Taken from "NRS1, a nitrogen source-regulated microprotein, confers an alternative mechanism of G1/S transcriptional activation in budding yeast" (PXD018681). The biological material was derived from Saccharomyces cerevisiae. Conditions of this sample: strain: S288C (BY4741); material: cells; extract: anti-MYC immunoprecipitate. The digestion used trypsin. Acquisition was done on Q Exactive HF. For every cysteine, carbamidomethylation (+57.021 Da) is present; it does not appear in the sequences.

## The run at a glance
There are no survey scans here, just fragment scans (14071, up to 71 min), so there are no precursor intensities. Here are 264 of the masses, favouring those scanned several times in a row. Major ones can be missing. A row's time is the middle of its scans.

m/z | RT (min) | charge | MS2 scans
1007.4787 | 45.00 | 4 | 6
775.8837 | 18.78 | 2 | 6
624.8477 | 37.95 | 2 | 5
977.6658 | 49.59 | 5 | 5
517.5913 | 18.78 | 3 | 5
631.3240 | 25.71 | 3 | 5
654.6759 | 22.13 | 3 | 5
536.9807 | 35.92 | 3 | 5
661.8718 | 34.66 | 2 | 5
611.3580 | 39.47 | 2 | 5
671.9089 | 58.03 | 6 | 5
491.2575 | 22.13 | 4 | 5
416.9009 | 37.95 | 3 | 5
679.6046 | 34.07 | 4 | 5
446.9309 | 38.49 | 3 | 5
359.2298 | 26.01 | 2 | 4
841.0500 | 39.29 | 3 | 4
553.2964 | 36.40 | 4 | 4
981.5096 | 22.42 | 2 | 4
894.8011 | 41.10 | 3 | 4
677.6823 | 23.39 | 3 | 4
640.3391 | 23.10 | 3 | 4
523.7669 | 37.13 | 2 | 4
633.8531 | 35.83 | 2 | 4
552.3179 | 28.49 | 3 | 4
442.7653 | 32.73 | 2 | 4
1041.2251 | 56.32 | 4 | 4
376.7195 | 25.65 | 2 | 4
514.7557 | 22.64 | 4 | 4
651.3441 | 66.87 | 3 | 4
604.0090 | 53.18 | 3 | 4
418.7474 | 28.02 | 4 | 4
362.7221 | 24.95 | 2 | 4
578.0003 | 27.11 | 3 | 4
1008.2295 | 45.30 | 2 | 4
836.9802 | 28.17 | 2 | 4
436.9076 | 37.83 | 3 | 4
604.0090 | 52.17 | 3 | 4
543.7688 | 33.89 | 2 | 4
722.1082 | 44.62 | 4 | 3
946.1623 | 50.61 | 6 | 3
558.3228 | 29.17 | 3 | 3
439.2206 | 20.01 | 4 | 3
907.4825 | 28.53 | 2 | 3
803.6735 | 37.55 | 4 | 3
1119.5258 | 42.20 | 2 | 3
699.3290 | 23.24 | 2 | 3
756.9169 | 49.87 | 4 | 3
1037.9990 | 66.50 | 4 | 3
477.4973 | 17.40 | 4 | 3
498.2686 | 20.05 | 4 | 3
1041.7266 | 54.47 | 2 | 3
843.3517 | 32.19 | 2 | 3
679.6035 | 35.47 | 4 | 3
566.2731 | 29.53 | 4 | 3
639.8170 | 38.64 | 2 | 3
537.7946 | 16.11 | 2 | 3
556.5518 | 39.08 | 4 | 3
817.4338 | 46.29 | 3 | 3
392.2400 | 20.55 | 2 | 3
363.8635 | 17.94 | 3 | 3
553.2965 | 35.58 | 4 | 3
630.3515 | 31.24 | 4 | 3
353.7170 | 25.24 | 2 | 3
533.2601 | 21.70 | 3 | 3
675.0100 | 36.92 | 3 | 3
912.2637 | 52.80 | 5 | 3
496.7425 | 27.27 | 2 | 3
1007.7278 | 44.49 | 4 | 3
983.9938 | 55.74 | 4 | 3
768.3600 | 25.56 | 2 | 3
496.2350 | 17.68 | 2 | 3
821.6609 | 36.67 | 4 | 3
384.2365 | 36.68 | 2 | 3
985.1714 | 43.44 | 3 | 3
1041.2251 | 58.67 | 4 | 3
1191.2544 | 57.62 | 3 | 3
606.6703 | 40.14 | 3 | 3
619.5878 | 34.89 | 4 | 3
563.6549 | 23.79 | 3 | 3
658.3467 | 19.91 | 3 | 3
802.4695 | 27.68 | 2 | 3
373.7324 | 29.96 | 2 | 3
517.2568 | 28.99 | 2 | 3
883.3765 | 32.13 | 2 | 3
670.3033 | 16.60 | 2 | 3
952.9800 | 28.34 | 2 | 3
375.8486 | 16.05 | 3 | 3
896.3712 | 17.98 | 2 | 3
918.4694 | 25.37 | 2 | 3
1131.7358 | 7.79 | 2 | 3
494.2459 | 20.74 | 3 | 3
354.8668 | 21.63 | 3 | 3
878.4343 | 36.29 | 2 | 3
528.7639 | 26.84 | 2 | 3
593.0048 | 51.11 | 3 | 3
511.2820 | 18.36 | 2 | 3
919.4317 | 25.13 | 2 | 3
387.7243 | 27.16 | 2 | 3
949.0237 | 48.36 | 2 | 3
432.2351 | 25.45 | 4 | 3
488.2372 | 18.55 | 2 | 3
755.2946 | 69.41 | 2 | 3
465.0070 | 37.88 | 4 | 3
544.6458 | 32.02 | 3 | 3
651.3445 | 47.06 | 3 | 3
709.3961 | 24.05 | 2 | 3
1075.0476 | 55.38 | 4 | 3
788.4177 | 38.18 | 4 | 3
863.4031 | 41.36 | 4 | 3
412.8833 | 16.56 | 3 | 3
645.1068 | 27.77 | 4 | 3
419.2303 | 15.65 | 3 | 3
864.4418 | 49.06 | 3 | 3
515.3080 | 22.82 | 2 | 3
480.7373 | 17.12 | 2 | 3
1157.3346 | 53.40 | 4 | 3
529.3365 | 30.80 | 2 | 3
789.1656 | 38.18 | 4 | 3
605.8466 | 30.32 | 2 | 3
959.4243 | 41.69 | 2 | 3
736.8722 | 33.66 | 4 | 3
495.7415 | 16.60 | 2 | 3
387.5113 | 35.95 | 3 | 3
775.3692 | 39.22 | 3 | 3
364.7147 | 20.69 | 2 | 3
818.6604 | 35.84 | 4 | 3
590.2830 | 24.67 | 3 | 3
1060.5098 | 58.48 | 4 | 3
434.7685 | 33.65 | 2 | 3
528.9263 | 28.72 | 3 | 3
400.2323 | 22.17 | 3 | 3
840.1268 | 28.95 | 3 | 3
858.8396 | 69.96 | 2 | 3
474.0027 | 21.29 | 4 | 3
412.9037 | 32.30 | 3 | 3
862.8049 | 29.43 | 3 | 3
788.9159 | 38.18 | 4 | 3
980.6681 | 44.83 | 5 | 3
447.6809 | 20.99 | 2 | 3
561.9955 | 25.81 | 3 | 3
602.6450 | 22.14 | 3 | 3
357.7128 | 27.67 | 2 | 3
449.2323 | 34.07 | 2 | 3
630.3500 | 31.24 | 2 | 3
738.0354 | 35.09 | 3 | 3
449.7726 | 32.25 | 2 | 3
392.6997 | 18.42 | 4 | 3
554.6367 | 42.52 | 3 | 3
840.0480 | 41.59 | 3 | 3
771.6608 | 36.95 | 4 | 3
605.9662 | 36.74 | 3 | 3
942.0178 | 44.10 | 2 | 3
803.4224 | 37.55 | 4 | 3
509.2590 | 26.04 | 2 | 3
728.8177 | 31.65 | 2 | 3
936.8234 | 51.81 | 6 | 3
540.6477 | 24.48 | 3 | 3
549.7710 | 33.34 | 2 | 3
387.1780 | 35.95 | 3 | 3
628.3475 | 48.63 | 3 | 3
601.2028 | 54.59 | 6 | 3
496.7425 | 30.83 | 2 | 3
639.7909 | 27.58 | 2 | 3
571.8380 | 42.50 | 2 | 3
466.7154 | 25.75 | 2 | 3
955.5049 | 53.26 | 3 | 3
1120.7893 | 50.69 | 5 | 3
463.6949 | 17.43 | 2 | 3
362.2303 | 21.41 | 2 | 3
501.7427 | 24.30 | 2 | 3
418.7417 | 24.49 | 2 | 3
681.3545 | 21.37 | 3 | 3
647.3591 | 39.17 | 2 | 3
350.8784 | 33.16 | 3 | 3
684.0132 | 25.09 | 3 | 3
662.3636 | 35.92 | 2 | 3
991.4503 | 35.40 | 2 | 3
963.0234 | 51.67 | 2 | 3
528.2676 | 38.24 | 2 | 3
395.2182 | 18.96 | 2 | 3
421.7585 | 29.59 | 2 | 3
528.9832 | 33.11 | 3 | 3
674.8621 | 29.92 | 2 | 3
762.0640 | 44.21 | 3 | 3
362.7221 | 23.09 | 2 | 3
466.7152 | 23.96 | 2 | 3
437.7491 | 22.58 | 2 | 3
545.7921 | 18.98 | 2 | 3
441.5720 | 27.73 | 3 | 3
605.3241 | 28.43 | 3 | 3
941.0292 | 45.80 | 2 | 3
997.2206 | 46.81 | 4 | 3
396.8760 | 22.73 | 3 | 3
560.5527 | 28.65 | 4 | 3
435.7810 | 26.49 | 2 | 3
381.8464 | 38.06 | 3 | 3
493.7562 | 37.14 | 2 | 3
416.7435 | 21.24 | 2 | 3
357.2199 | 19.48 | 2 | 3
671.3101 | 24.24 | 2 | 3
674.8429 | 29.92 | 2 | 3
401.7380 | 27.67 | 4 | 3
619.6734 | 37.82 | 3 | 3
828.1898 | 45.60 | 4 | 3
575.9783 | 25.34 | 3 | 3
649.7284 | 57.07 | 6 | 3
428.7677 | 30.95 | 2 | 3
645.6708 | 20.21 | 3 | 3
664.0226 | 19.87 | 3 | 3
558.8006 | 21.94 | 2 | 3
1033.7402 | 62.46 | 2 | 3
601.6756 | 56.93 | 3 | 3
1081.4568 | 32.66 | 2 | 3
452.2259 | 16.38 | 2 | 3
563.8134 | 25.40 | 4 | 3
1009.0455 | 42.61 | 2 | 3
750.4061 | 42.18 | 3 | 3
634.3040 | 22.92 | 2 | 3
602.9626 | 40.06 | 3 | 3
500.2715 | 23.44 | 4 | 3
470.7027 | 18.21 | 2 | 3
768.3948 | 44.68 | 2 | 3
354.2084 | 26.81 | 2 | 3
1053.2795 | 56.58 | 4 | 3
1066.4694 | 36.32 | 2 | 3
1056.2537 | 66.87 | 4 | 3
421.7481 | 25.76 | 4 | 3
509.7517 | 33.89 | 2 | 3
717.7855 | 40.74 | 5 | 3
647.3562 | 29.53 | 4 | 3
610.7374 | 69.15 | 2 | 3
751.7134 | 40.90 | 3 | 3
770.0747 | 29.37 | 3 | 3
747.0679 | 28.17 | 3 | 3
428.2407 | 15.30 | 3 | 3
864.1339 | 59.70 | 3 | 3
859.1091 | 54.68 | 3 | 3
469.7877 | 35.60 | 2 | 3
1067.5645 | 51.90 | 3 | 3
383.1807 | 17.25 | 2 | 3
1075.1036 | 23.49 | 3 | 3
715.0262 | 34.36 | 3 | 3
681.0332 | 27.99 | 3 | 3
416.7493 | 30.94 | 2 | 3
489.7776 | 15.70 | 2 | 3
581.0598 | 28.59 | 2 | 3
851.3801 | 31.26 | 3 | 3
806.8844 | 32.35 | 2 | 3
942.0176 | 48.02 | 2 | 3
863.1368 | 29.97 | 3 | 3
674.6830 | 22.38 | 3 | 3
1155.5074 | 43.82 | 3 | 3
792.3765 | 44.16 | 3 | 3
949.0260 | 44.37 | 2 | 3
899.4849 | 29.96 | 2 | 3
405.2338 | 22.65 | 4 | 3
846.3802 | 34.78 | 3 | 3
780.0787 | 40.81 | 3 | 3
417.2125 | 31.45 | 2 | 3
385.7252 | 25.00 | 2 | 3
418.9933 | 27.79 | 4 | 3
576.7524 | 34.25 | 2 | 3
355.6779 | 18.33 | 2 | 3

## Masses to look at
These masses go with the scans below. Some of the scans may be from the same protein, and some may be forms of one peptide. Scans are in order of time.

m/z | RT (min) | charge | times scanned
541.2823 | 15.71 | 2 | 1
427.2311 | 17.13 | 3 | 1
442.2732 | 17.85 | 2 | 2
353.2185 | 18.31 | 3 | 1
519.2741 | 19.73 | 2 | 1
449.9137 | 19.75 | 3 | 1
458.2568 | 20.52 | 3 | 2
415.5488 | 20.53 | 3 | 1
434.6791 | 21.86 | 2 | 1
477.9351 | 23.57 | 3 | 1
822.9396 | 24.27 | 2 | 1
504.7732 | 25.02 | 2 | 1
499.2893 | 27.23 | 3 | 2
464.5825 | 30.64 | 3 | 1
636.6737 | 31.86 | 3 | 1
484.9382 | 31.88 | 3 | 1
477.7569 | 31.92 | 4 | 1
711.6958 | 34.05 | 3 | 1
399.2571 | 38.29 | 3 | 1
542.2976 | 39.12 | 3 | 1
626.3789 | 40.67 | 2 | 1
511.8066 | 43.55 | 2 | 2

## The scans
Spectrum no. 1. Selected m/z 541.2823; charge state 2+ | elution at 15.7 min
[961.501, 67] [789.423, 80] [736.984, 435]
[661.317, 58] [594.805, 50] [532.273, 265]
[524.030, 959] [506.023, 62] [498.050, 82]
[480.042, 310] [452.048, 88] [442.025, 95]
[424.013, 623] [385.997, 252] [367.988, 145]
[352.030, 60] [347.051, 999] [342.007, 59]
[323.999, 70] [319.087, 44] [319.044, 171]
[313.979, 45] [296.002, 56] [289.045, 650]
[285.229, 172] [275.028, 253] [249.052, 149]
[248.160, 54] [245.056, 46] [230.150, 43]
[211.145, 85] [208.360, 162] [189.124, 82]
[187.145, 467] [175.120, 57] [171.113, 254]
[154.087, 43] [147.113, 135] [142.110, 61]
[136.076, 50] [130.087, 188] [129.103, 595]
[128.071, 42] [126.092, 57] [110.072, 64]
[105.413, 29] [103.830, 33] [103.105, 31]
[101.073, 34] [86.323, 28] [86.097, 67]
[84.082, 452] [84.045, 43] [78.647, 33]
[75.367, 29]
Identified fragments: no ion series assigned
Candidates, best first: none found

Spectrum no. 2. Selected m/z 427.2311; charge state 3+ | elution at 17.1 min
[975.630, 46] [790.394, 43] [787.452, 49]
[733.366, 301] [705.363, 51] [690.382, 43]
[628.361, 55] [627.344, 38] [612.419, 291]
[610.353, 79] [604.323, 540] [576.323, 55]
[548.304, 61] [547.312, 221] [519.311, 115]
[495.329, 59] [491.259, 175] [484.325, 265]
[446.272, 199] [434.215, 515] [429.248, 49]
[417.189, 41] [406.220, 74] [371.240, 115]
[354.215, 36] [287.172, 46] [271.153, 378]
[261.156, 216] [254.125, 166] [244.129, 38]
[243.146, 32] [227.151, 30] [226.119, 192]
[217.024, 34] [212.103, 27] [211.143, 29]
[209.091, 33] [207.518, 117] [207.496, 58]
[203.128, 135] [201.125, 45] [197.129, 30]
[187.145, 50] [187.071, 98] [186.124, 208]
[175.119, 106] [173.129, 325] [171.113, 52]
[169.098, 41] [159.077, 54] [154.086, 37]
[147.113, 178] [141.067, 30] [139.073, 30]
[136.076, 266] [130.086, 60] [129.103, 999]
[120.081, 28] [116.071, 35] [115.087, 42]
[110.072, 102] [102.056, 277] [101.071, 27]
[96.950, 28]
Identified fragments:
m/z 147.113: y1
m/z 261.156: y2
m/z 446.272: y4
m/z 547.312: y5
m/z 271.153: b2
m/z 434.215: b3
m/z 604.323: b5
m/z 733.366: b6
m/z 129.103: y1-H2O
m/z 130.086: y1-NH3
m/z 243.146: y2-H2O
m/z 244.129: y2-NH3
m/z 371.240: y3-H2O
m/z 429.248: y4-NH3
m/z 254.125: b2-NH3
m/z 417.189: b3-NH3
m/z 406.220: a3
m/z 576.323: a5
m/z 287.172: TGK internal
m/z 102.056: imm. E
m/z 136.076: imm. Y
Candidates, best first:
1. NRYLGETGKNK: 0.99
From: Heat shock protein homolog SSE1 (SSE1, P32589)

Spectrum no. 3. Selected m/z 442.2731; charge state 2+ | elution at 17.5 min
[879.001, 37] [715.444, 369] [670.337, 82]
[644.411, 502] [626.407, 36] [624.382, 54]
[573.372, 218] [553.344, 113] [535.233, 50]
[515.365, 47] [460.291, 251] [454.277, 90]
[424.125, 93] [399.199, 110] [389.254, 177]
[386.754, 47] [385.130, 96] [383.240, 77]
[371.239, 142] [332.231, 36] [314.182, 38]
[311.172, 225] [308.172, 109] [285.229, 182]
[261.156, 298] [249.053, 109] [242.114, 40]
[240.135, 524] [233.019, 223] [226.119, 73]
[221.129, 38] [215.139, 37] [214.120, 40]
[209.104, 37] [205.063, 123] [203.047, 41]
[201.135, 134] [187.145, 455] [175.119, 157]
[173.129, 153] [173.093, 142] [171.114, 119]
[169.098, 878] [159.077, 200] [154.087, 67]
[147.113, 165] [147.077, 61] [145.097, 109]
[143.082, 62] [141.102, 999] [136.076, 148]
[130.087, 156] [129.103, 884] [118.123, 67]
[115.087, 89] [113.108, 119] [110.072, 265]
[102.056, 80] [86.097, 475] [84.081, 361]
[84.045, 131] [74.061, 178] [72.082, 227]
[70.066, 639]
Identified fragments:
m/z 147.113: y1
m/z 332.231: y3
m/z 389.254: y4
m/z 460.291: y5
m/z 573.372: y6
m/z 644.411: y7
m/z 715.444: y8
m/z 169.098: b2
m/z 240.135: b3
m/z 311.172: b4
m/z 129.103: y1-H2O
m/z 130.087: y1-NH3
m/z 371.239: y4-H2O
m/z 70.066: a1
m/z 141.102: a2
m/z 115.087: AA-CO internal
m/z 143.082: AA internal
m/z 214.120: AAA internal
m/z 314.182: AGGK internal
m/z 84.081: imm. K-NH3
m/z 86.097: imm. L/I
Candidates, best first:
1. (+26)-AAAALAGGKK: 0.85
2. something else: 0.15
From: Small ribosomal subunit protein eS25A (RPS25A, Q3E792) (or a close relative)

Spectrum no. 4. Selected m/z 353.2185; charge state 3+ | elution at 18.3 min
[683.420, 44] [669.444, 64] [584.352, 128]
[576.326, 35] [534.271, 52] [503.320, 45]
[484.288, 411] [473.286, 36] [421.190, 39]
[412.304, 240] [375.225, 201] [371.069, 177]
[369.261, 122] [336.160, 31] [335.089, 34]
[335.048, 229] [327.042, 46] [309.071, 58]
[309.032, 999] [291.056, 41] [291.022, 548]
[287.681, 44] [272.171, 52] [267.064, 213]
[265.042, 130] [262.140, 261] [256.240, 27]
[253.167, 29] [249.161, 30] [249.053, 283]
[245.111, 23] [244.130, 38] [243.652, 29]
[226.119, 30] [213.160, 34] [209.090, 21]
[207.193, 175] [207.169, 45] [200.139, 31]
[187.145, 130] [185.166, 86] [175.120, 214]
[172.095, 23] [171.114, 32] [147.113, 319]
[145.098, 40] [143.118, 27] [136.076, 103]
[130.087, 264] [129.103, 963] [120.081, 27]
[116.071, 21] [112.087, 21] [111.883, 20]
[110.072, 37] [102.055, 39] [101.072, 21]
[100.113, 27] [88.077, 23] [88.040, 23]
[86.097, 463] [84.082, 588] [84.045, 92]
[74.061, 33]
Identified fragments:
m/z 147.113: y1
m/z 74.061: y1++
m/z 262.140: y2
m/z 375.225: y3
m/z 503.320: y4
m/z 287.681: y5++
m/z 213.160: b2
m/z 369.261: b3
m/z 484.288: b4
m/z 683.420: b6
m/z 129.103: y1-H2O
m/z 130.087: y1-NH3
m/z 244.130: y2-H2O
m/z 245.111: y2-NH3
m/z 243.652: y4-NH3++
m/z 185.166: a2
m/z 84.082: imm. K-NH3
m/z 86.097: imm. L/I
m/z 88.040: imm. D
m/z 112.087: imm. R-NH3
Candidates, best first:
1. VLRDAKLDK: 0.99
From: Heat shock protein SSA2 (SSA2, P10592) (or a close relative)

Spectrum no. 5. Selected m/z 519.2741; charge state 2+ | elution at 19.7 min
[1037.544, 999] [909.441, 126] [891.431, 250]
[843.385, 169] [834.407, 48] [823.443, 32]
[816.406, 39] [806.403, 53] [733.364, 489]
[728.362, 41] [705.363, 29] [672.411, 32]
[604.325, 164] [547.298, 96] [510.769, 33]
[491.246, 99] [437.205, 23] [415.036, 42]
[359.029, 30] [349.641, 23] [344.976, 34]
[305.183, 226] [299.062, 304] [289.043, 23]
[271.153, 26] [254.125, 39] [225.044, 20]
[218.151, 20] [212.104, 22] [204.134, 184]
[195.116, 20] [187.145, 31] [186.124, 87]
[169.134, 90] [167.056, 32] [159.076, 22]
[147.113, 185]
Relative to scan 2, this peptide measures about 242.14 Da lighter. Shared peaks include that scan's b2, b5, b6 and y1. Moved by the same mass: scan 2's y4 to 204.134 (y2 here), y5 to 305.183 (y3 here).
Identified fragments:
m/z 147.113: y1
m/z 204.134: y2
m/z 305.183: y3
m/z 491.246: y5
m/z 271.153: b2
m/z 547.298: b4
m/z 604.325: b5
m/z 733.364: b6
m/z 834.407: b7
m/z 891.431: b8
m/z 186.124: y2-H2O
m/z 254.125: b2-NH3
m/z 816.406: b7-H2O
m/z 1037.544: p
m/z 159.076: TG internal
Candidates, best first:
1. NRYLGETGK: 0.99
From: Heat shock protein homolog SSE1 (SSE1, P32589)

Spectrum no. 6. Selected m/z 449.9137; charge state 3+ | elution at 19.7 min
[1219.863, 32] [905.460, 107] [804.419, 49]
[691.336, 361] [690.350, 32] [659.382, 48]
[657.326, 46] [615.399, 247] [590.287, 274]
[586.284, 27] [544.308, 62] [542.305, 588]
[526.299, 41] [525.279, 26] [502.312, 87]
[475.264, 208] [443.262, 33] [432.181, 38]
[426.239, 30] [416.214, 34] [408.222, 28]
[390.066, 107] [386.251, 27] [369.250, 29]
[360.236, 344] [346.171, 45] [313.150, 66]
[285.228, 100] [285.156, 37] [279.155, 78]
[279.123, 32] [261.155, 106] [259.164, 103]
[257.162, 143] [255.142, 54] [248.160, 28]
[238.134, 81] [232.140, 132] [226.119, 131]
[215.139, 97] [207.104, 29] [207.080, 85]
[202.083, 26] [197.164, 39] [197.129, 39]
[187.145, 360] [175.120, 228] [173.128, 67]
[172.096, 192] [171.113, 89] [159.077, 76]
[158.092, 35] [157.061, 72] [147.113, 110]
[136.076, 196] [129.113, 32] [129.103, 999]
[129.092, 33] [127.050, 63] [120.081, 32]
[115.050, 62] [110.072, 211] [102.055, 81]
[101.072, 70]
Identified fragments:
m/z 175.120: y1
m/z 232.140: y2
m/z 360.236: y3
m/z 475.264: y4
m/z 238.134: y4++
m/z 590.287: y5
m/z 691.336: y6
m/z 346.171: y6++
m/z 804.419: y7
m/z 905.460: y8
m/z 202.083: b2
m/z 443.262: b4
m/z 544.308: b5
m/z 158.092: y1-NH3
m/z 313.150: b3-NH3
m/z 426.239: b4-NH3
m/z 526.299: b5-H2O
m/z 129.113: imm. R
Candidates, best first:
1. SNKITITN(deam)DKGR: 0.99
From: Heat shock protein SSA2 (SSA2, P10592) (or a close relative)

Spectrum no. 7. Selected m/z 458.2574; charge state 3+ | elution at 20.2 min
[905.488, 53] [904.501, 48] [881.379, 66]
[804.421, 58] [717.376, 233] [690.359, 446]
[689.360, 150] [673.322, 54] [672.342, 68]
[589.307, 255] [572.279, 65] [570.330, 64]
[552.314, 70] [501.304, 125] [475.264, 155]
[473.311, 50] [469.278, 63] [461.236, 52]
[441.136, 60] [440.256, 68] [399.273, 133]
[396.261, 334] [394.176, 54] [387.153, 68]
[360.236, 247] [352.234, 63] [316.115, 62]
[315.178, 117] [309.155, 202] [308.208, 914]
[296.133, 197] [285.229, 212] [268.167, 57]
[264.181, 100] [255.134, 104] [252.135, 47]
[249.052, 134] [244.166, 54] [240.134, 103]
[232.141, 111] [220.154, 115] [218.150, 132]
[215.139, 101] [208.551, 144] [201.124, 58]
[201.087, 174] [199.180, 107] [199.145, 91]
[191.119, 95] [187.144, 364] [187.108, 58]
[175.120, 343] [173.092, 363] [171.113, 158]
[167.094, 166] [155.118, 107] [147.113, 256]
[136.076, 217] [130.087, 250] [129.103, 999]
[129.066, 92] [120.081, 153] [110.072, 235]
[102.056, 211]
Compared with scan 6, the neutral mass is about 25.03 Da heavier. Shared peaks include that scan's y1, y2, y3 and y4.
Identified fragments:
m/z 175.120: y1
m/z 232.141: y2
m/z 360.236: y3
m/z 475.264: y4
m/z 589.307: y5
m/z 690.359: y6
m/z 904.501: y8
m/z 469.278: b4
m/z 570.330: b5
m/z 572.279: y5-NH3
m/z 672.342: y6-H2O
m/z 673.322: y6-NH3
m/z 552.314: b5-H2O
Candidates, best first:
1. (+26)-SNKITITNDKGR: 0.85
2. something else: 0.15
From: Heat shock protein SSA2 (SSA2, P10592) (or a close relative)

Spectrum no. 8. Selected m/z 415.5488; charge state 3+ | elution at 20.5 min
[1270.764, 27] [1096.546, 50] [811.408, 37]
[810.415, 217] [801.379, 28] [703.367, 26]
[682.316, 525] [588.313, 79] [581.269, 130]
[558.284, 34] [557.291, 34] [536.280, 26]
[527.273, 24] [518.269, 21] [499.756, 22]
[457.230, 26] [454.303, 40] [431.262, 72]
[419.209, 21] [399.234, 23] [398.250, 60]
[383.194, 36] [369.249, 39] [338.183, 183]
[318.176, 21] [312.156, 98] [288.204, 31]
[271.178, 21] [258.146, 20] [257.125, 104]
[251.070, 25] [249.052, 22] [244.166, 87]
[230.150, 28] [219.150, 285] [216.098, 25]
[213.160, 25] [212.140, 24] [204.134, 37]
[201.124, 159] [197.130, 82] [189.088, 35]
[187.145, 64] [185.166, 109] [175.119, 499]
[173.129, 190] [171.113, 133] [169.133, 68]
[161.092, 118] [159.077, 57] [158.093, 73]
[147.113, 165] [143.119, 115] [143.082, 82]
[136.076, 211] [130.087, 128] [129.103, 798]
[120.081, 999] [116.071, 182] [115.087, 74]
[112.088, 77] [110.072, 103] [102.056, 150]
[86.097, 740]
Identified fragments:
m/z 175.119: y1
m/z 338.183: y2
m/z 581.269: y4
m/z 682.316: y5
m/z 810.415: y6
m/z 158.093: y1-NH3
m/z 219.150: a2
m/z 102.056: imm. E
m/z 112.088: imm. R-NH3
m/z 120.081: imm. F
m/z 136.076: imm. Y
Candidates, best first:
1. FVSTKTNEYR: 0.99
From: Large ribosomal subunit protein eL22A (RPL22A, P05749)

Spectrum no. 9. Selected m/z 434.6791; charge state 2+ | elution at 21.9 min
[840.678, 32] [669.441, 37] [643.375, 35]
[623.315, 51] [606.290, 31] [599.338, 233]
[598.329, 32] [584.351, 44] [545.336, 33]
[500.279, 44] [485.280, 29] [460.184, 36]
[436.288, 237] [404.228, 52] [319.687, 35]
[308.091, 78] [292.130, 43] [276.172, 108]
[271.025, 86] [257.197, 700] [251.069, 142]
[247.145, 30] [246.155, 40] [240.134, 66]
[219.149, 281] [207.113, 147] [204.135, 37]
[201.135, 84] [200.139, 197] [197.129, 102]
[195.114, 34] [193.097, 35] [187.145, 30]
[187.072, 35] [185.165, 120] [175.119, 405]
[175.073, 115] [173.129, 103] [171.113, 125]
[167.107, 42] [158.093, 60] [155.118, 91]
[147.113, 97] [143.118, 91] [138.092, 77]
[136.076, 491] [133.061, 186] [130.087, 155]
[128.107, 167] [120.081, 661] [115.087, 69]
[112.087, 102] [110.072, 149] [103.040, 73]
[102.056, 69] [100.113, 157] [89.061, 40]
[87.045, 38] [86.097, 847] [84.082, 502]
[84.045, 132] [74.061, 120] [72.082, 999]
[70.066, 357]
Identified fragments: no ion series assigned
Candidates, best first: unidentified

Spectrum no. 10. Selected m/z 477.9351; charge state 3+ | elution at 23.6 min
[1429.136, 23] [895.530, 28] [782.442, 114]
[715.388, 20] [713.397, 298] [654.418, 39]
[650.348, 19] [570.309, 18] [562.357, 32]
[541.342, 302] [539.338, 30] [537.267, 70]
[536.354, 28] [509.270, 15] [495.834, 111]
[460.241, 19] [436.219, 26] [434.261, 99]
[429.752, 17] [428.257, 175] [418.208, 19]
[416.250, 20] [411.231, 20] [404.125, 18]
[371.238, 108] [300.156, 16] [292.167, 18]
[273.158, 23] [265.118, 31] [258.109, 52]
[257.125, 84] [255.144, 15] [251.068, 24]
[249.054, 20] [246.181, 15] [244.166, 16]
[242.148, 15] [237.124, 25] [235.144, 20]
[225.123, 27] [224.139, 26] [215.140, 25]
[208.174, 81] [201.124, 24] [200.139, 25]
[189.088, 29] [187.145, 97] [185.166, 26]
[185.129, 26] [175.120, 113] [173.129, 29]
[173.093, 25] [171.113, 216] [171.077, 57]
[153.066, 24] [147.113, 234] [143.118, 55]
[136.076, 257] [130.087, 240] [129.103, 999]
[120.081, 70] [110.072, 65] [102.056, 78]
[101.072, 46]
Identified fragments:
m/z 147.113: y1
m/z 246.181: y2
m/z 434.261: y4
m/z 562.357: y5
m/z 782.442: y7
m/z 895.530: y8
m/z 273.158: b3
m/z 436.219: b4
m/z 537.267: b5
m/z 650.348: b6
m/z 129.103: y1-H2O
m/z 130.087: y1-NH3
m/z 416.250: y4-H2O
m/z 255.144: b3-H2O
m/z 418.208: b4-H2O
m/z 509.270: a5
m/z 136.076: imm. Y
Candidates, best first:
1. SGKYTLGYKSTVK: 0.99
From: Large ribosomal subunit protein eL30 (RPL30, P14120)

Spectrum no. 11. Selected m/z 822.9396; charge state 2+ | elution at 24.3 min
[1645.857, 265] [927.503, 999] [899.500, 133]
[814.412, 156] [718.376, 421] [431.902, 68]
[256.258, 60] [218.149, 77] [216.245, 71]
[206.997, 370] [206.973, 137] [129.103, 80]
Identified fragments:
m/z 218.149: y2
m/z 718.376: y8
m/z 814.412: b9
m/z 927.503: b10
m/z 129.103: y1-H2O
m/z 899.500: a10
Candidates, best first:
1. GGRTASGNIIPSSTGAAK: 0.60
2. something else: 0.40
From: Glyceraldehyde-3-phosphate dehydrogenase 3 (TDH3, P00359) (or a close relative), if the peptide is right

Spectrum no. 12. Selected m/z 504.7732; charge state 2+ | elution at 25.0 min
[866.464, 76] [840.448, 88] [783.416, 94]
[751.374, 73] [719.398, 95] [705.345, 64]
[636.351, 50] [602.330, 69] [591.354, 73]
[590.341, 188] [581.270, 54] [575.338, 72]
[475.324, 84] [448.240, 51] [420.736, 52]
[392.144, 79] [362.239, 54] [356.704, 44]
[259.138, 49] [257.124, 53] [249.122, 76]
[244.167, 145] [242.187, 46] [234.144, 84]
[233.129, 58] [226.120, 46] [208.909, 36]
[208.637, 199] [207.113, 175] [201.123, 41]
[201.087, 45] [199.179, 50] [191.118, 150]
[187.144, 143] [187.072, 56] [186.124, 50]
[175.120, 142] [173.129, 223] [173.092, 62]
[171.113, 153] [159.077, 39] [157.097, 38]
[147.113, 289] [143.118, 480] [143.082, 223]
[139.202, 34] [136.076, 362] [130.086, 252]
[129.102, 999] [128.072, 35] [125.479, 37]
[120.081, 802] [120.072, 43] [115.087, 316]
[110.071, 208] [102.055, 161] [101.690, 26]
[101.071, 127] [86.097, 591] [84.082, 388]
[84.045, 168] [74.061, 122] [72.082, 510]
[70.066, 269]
Identified fragments:
m/z 147.113: y1
m/z 234.144: y2
m/z 362.239: y3
m/z 475.324: y4
m/z 719.398: y6
m/z 866.464: y7
m/z 143.082: b2
m/z 129.102: y1-H2O
m/z 130.086: y1-NH3
m/z 115.087: a2
m/z 392.144: FED internal
m/z 84.045: imm. E-H2O
m/z 84.082: imm. K-NH3
m/z 86.097: imm. L/I
m/z 102.055: imm. E
m/z 120.081: imm. F
Candidates, best first:
1. AAFEDLKSK: 0.99
From: Fatty acid synthase subunit beta (FAS1, P07149)

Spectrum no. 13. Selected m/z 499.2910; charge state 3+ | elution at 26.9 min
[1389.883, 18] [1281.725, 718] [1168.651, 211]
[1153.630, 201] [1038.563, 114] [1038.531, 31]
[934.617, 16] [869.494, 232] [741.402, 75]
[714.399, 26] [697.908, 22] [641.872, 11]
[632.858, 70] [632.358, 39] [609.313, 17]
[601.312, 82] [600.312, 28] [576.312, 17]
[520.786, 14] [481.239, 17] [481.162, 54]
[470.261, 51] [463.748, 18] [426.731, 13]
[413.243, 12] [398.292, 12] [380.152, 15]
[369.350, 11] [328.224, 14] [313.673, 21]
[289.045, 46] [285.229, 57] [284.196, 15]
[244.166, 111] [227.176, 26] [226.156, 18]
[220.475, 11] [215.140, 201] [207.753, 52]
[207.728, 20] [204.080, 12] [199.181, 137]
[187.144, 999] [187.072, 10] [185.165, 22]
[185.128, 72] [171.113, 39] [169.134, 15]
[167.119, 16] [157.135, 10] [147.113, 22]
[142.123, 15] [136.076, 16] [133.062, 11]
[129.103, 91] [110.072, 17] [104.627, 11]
Identified fragments:
m/z 147.113: y1
m/z 244.166: y2
m/z 470.261: y4
m/z 869.494: y7
m/z 1168.651: y10
m/z 1281.725: y11
m/z 697.908: y12++
m/z 215.140: b2
m/z 328.224: b3
m/z 714.399: b7
m/z 129.103: y1-H2O
m/z 226.156: y2-H2O
m/z 426.731: y7-NH3++
m/z 1038.531: y9-NH3
m/z 576.312: y10-NH3++
m/z 632.358: y11-H2O++
m/z 632.858: y11-NH3++
m/z 187.144: a2
m/z 157.135: IA-CO internal
m/z 185.128: IA internal
m/z 187.072: AD internal
m/z 199.181: LL-CO internal
m/z 227.176: LL internal
Candidates, best first:
1. TLLIADSRRPEPK: 0.99
From: Small ribosomal subunit protein uS9A (RPS16A, P0CX51)

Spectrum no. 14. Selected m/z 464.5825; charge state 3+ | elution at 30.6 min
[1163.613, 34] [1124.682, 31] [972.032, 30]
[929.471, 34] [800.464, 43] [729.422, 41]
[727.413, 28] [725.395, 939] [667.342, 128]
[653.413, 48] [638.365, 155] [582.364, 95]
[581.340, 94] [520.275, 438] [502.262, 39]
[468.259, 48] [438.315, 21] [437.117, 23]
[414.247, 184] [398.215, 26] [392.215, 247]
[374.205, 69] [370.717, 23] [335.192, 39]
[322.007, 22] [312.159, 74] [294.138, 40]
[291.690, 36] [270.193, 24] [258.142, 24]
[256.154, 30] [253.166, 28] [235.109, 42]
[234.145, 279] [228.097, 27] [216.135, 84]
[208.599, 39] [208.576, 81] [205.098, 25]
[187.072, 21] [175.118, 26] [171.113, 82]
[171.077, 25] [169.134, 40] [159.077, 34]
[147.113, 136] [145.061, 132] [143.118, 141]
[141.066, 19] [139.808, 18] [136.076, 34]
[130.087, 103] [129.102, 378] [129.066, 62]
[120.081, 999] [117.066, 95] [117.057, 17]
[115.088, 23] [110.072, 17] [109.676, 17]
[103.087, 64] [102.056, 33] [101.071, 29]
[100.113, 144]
Identified fragments:
m/z 147.113: y1
m/z 234.145: y2
m/z 335.192: y3
m/z 392.215: y4
m/z 520.275: y6
m/z 667.342: y7
m/z 145.061: b2
m/z 258.142: b3
m/z 414.247: b4
m/z 256.154: b5++
m/z 725.395: b7
m/z 929.471: b9
m/z 129.102: y1-H2O
m/z 130.087: y1-NH3
m/z 216.135: y2-H2O
m/z 374.205: y4-H2O
m/z 502.262: y6-H2O
m/z 117.066: a2
m/z 101.071: GA-CO internal
m/z 129.066: GA internal
m/z 141.066: GT-H2O internal
m/z 143.118: GL-CO internal
m/z 159.077: GT internal
m/z 171.113: GL internal
m/z 205.098: FG internal
m/z 270.193: LR internal
m/z 468.259: RPVD internal
m/z 120.081: imm. F
Candidates, best first:
1. SGLRPVDFGAGTSK: 0.99
From: Regulatory protein SWI6 (SWI6, P09959)

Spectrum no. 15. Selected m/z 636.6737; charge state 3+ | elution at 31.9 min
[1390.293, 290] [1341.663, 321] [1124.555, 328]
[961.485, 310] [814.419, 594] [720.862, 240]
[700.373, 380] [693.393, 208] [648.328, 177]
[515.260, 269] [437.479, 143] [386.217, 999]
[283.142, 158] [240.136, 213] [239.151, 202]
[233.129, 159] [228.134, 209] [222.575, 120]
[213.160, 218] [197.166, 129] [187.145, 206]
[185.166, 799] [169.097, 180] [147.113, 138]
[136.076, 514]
Identified fragments:
m/z 386.217: y3
m/z 515.260: y4
m/z 700.373: y6
m/z 814.419: y7
m/z 961.485: y8
m/z 1124.555: y9
m/z 228.134: b2
m/z 185.166: LV-CO internal
m/z 213.160: LV internal
m/z 136.076: imm. Y
Candidates, best first:
1. VQKLVTDYFNGKEPNR: 0.90
From: Heat shock protein SSA2 (SSA2, P10592) (or a close relative)

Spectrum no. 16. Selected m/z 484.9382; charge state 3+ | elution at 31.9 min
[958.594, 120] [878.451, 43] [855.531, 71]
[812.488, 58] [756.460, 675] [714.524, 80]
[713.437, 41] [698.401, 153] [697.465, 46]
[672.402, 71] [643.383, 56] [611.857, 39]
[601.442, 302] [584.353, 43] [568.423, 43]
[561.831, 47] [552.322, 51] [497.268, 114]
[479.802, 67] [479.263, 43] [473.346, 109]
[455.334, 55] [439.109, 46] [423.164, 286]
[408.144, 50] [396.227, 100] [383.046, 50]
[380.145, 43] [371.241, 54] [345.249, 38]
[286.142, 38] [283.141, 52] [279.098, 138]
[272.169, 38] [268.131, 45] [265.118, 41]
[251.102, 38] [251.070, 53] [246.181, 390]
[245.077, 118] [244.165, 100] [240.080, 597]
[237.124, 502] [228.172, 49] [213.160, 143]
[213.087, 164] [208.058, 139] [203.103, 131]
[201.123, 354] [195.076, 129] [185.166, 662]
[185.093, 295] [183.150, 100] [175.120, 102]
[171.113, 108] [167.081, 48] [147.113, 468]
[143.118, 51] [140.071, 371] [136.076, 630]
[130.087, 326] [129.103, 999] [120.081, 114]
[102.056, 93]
Identified fragments:
m/z 147.113: y1
m/z 246.181: y2
m/z 345.249: y3
m/z 473.346: y4
m/z 601.442: y5
m/z 714.524: y6
m/z 958.594: y8
m/z 479.802: y8++
m/z 611.857: y10++
m/z 129.103: y1-H2O
m/z 130.087: y1-NH3
m/z 228.172: y2-H2O
m/z 455.334: y4-H2O
m/z 552.322: y9-H2O++
m/z 213.087: b2-H2O
m/z 102.056: a1
m/z 203.103: a2
m/z 479.263: p-NH3+++
m/z 380.145: TYD internal
m/z 408.144: YDE internal
m/z 136.076: imm. Y
Candidates, best first:
1. ETTYDEIKKVVK: 0.99
From: Glyceraldehyde-3-phosphate dehydrogenase 3 (TDH3, P00359) (or a close relative)

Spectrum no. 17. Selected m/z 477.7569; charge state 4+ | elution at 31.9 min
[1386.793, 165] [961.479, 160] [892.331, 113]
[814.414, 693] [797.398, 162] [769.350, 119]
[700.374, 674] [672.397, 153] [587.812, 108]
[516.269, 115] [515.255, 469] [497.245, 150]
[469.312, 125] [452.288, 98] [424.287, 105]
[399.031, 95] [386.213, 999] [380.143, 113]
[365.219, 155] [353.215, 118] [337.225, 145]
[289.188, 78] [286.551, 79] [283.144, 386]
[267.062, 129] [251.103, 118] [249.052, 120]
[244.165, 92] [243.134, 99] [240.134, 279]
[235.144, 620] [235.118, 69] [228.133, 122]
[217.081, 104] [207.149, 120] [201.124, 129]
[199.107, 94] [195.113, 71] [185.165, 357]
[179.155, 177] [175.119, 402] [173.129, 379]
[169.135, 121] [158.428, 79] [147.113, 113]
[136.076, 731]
The same neutral mass as scan 15, at another charge and at about the same time. The peaks in common include scan 15's b2, y3, y4, y6, y7 and y8.
Identified fragments:
m/z 175.119: y1
m/z 386.213: y3
m/z 515.255: y4
m/z 700.374: y6
m/z 814.414: y7
m/z 961.479: y8
m/z 228.133: b2
m/z 469.312: b4
m/z 497.245: y4-H2O
m/z 797.398: y7-NH3
m/z 452.288: b4-NH3
m/z 173.129: VT-CO internal
m/z 201.124: VT internal
m/z 217.081: TD internal
m/z 380.143: TDY internal
m/z 136.076: imm. Y
Candidates, best first:
1. VQKLVTDYFNGKEPNR: 0.99
From: Heat shock protein SSA2 (SSA2, P10592) (or a close relative)

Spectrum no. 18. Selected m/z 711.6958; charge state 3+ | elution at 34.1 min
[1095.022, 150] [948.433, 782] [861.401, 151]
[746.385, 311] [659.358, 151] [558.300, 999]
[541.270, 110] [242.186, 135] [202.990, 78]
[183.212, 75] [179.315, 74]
Identified fragments:
m/z 558.300: y5
m/z 659.358: y6
m/z 746.385: y7
m/z 861.401: y8
m/z 948.433: y9
m/z 242.186: b2
m/z 541.270: y5-NH3
Candidates, best first:
1. LKIDTSVIDAESDSTPNTAR: 0.90
From: Regulatory protein SWI6 (SWI6, P09959)

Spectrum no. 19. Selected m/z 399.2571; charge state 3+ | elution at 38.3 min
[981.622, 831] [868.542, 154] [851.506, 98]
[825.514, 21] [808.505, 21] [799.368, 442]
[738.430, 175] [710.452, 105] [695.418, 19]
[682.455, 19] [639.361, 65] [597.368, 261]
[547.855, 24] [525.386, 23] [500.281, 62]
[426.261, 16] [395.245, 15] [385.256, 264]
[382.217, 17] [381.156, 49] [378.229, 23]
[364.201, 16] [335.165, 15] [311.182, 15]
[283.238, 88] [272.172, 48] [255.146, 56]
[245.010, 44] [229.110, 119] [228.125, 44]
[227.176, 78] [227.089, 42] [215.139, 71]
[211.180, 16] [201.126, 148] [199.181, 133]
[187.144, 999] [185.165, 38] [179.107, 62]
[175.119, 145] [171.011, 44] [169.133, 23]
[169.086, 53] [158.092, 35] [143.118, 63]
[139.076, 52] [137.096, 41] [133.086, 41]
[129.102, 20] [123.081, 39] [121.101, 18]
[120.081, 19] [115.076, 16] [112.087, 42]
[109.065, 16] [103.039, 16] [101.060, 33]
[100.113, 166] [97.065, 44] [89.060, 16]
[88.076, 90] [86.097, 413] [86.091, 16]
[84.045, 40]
Identified fragments:
m/z 175.119: y1
m/z 272.172: y2
m/z 385.256: y3
m/z 500.281: y4
m/z 378.229: y6++
m/z 868.542: y7
m/z 981.622: y8
m/z 547.855: y9++
m/z 215.139: b2
m/z 158.092: y1-NH3
m/z 255.146: y2-NH3
m/z 639.361: y5-NH3
m/z 738.430: y6-NH3
m/z 851.506: y7-NH3
m/z 426.261: y7-NH3++
m/z 187.144: a2
m/z 199.181: II-CO internal
m/z 227.176: II internal
m/z 86.097: imm. L/I
m/z 112.087: imm. R-NH3
Candidates, best first:
1. TIILVRDLPR: 0.99
From: Acetyl-coenzyme A synthetase 2 (ACS2, P52910)

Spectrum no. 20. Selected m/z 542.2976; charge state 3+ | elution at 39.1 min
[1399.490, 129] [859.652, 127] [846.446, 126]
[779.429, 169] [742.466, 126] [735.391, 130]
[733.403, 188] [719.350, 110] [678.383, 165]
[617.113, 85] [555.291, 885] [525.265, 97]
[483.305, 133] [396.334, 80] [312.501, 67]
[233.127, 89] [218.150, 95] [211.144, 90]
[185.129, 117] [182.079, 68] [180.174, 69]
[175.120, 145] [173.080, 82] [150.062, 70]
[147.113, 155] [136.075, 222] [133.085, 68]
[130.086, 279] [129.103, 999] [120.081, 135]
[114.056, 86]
Identified fragments:
m/z 147.113: y1
m/z 218.150: y2
m/z 678.383: y6
m/z 779.429: y7
m/z 114.056: b1
m/z 555.291: b5
m/z 846.446: b7
m/z 129.103: y1-H2O
m/z 130.086: y1-NH3
m/z 185.129: AL internal
m/z 120.081: imm. F
m/z 136.075: imm. Y
Candidates, best first:
1. (ac)-AAVRDYKTALEFAK: 0.90
From: Inosine-5'-monophosphate dehydrogenase 3 (IMD3, P50095)

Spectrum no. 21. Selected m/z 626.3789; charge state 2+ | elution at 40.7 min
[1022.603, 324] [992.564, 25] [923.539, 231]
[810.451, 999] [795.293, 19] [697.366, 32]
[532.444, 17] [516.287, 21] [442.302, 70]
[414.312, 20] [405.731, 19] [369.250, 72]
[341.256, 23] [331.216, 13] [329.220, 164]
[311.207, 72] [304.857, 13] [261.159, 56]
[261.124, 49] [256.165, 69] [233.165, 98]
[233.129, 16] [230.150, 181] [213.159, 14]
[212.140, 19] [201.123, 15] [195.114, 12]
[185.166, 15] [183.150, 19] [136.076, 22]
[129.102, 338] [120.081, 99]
Identified fragments:
m/z 810.451: y6
m/z 405.731: y6++
m/z 923.539: y7
m/z 1022.603: y8
m/z 230.150: b2
m/z 329.220: b3
m/z 442.302: b4
m/z 212.140: b2-H2O
m/z 311.207: b3-H2O
m/z 185.166: VI-CO internal
m/z 213.159: VI internal
m/z 233.129: PY-CO internal
m/z 261.124: PY internal
m/z 341.256: KVI internal
m/z 136.076: imm. Y
Candidates, best first:
1. TKVIPYVRYL: 0.90
From: Alpha-S2-casein (CSN1S2, P02663, Bos taurus), a common contaminant

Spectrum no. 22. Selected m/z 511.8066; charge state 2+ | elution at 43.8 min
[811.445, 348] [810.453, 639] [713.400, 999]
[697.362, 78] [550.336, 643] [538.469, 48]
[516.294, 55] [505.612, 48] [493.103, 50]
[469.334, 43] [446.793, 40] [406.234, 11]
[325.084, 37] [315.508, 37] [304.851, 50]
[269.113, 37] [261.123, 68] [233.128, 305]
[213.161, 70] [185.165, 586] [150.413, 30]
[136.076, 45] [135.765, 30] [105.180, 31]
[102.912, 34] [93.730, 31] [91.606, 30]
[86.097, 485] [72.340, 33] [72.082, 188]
Identified fragments:
m/z 550.336: y4
m/z 713.400: y5
m/z 810.453: y6
m/z 213.161: b2
m/z 185.165: a2
m/z 233.128: PY-CO internal
m/z 261.123: PY internal
m/z 516.294: PYVR internal
m/z 72.082: imm. V
m/z 86.097: imm. L/I
m/z 136.076: imm. Y
Candidates, best first:
1. VIPYVRYL: 0.85
2. something else: 0.15
From: Alpha-S2-casein (CSN1S2, P02663, Bos taurus), a common contaminant

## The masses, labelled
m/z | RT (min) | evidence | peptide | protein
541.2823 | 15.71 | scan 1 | unknown | -
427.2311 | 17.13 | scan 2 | NRYLGETGKNK | SSE1
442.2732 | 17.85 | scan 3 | (+26)-AAAALAGGKK | RPS25A (or a close relative)
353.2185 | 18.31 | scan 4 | VLRDAKLDK | SSA2 (or a close relative)
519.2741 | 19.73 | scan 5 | NRYLGETGK | SSE1
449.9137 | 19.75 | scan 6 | SNKITITN(deam)DKGR | SSA2 (or a close relative)
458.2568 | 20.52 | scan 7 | (+26)-SNKITITNDKGR | SSA2 (or a close relative)
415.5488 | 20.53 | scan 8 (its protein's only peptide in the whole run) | FVSTKTNEYR | RPL22A (rests on one peptide)
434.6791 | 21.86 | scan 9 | unknown | -
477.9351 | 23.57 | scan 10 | SGKYTLGYKSTVK | RPL30
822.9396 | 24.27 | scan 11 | GGRTASGNIIPSSTGAAK (uncertain) | TDH3 (or a close relative), if the peptide is right
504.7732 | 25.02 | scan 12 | AAFEDLKSK | FAS1
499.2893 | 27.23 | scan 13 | TLLIADSRRPEPK | RPS16A
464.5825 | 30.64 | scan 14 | SGLRPVDFGAGTSK | SWI6
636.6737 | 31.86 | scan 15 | VQKLVTDYFNGKEPNR | SSA2 (or a close relative)
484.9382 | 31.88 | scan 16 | ETTYDEIKKVVK | TDH3 (or a close relative)
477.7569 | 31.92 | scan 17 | VQKLVTDYFNGKEPNR | SSA2 (or a close relative)
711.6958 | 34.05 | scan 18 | LKIDTSVIDAESDSTPNTAR | SWI6
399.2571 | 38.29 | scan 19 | TIILVRDLPR | ACS2
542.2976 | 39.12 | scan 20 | (ac)-AAVRDYKTALEFAK | IMD3
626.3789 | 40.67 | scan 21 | TKVIPYVRYL | CSN1S2 of Bos taurus, a contaminant
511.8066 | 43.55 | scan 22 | VIPYVRYL | CSN1S2 of Bos taurus, a contaminant

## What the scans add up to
- Scans 2 and 5: 2 peptides of Heat shock protein homolog SSE1 (SSE1, P32589). These scans cover residues 46-56 of its 693 residues.
- Scans 4, 6, 7, 15 and 17: 3 peptides of Heat shock protein SSA2 (SSA2, P10592). These scans cover residues 317-325, 343-358 and 495-506 of its 639 residues. Each could also come from a close relative.
- Scans 14 and 18: 2 peptides of Regulatory protein SWI6 (SWI6, P09959). These scans cover residues 165-184 and 502-515 of its 803 residues.
- Scans 21 and 22: 2 peptides of Alpha-S2-casein (CSN1S2, P02663, Bos taurus), a common contaminant. These scans cover residues 213-222 of its 222 residues.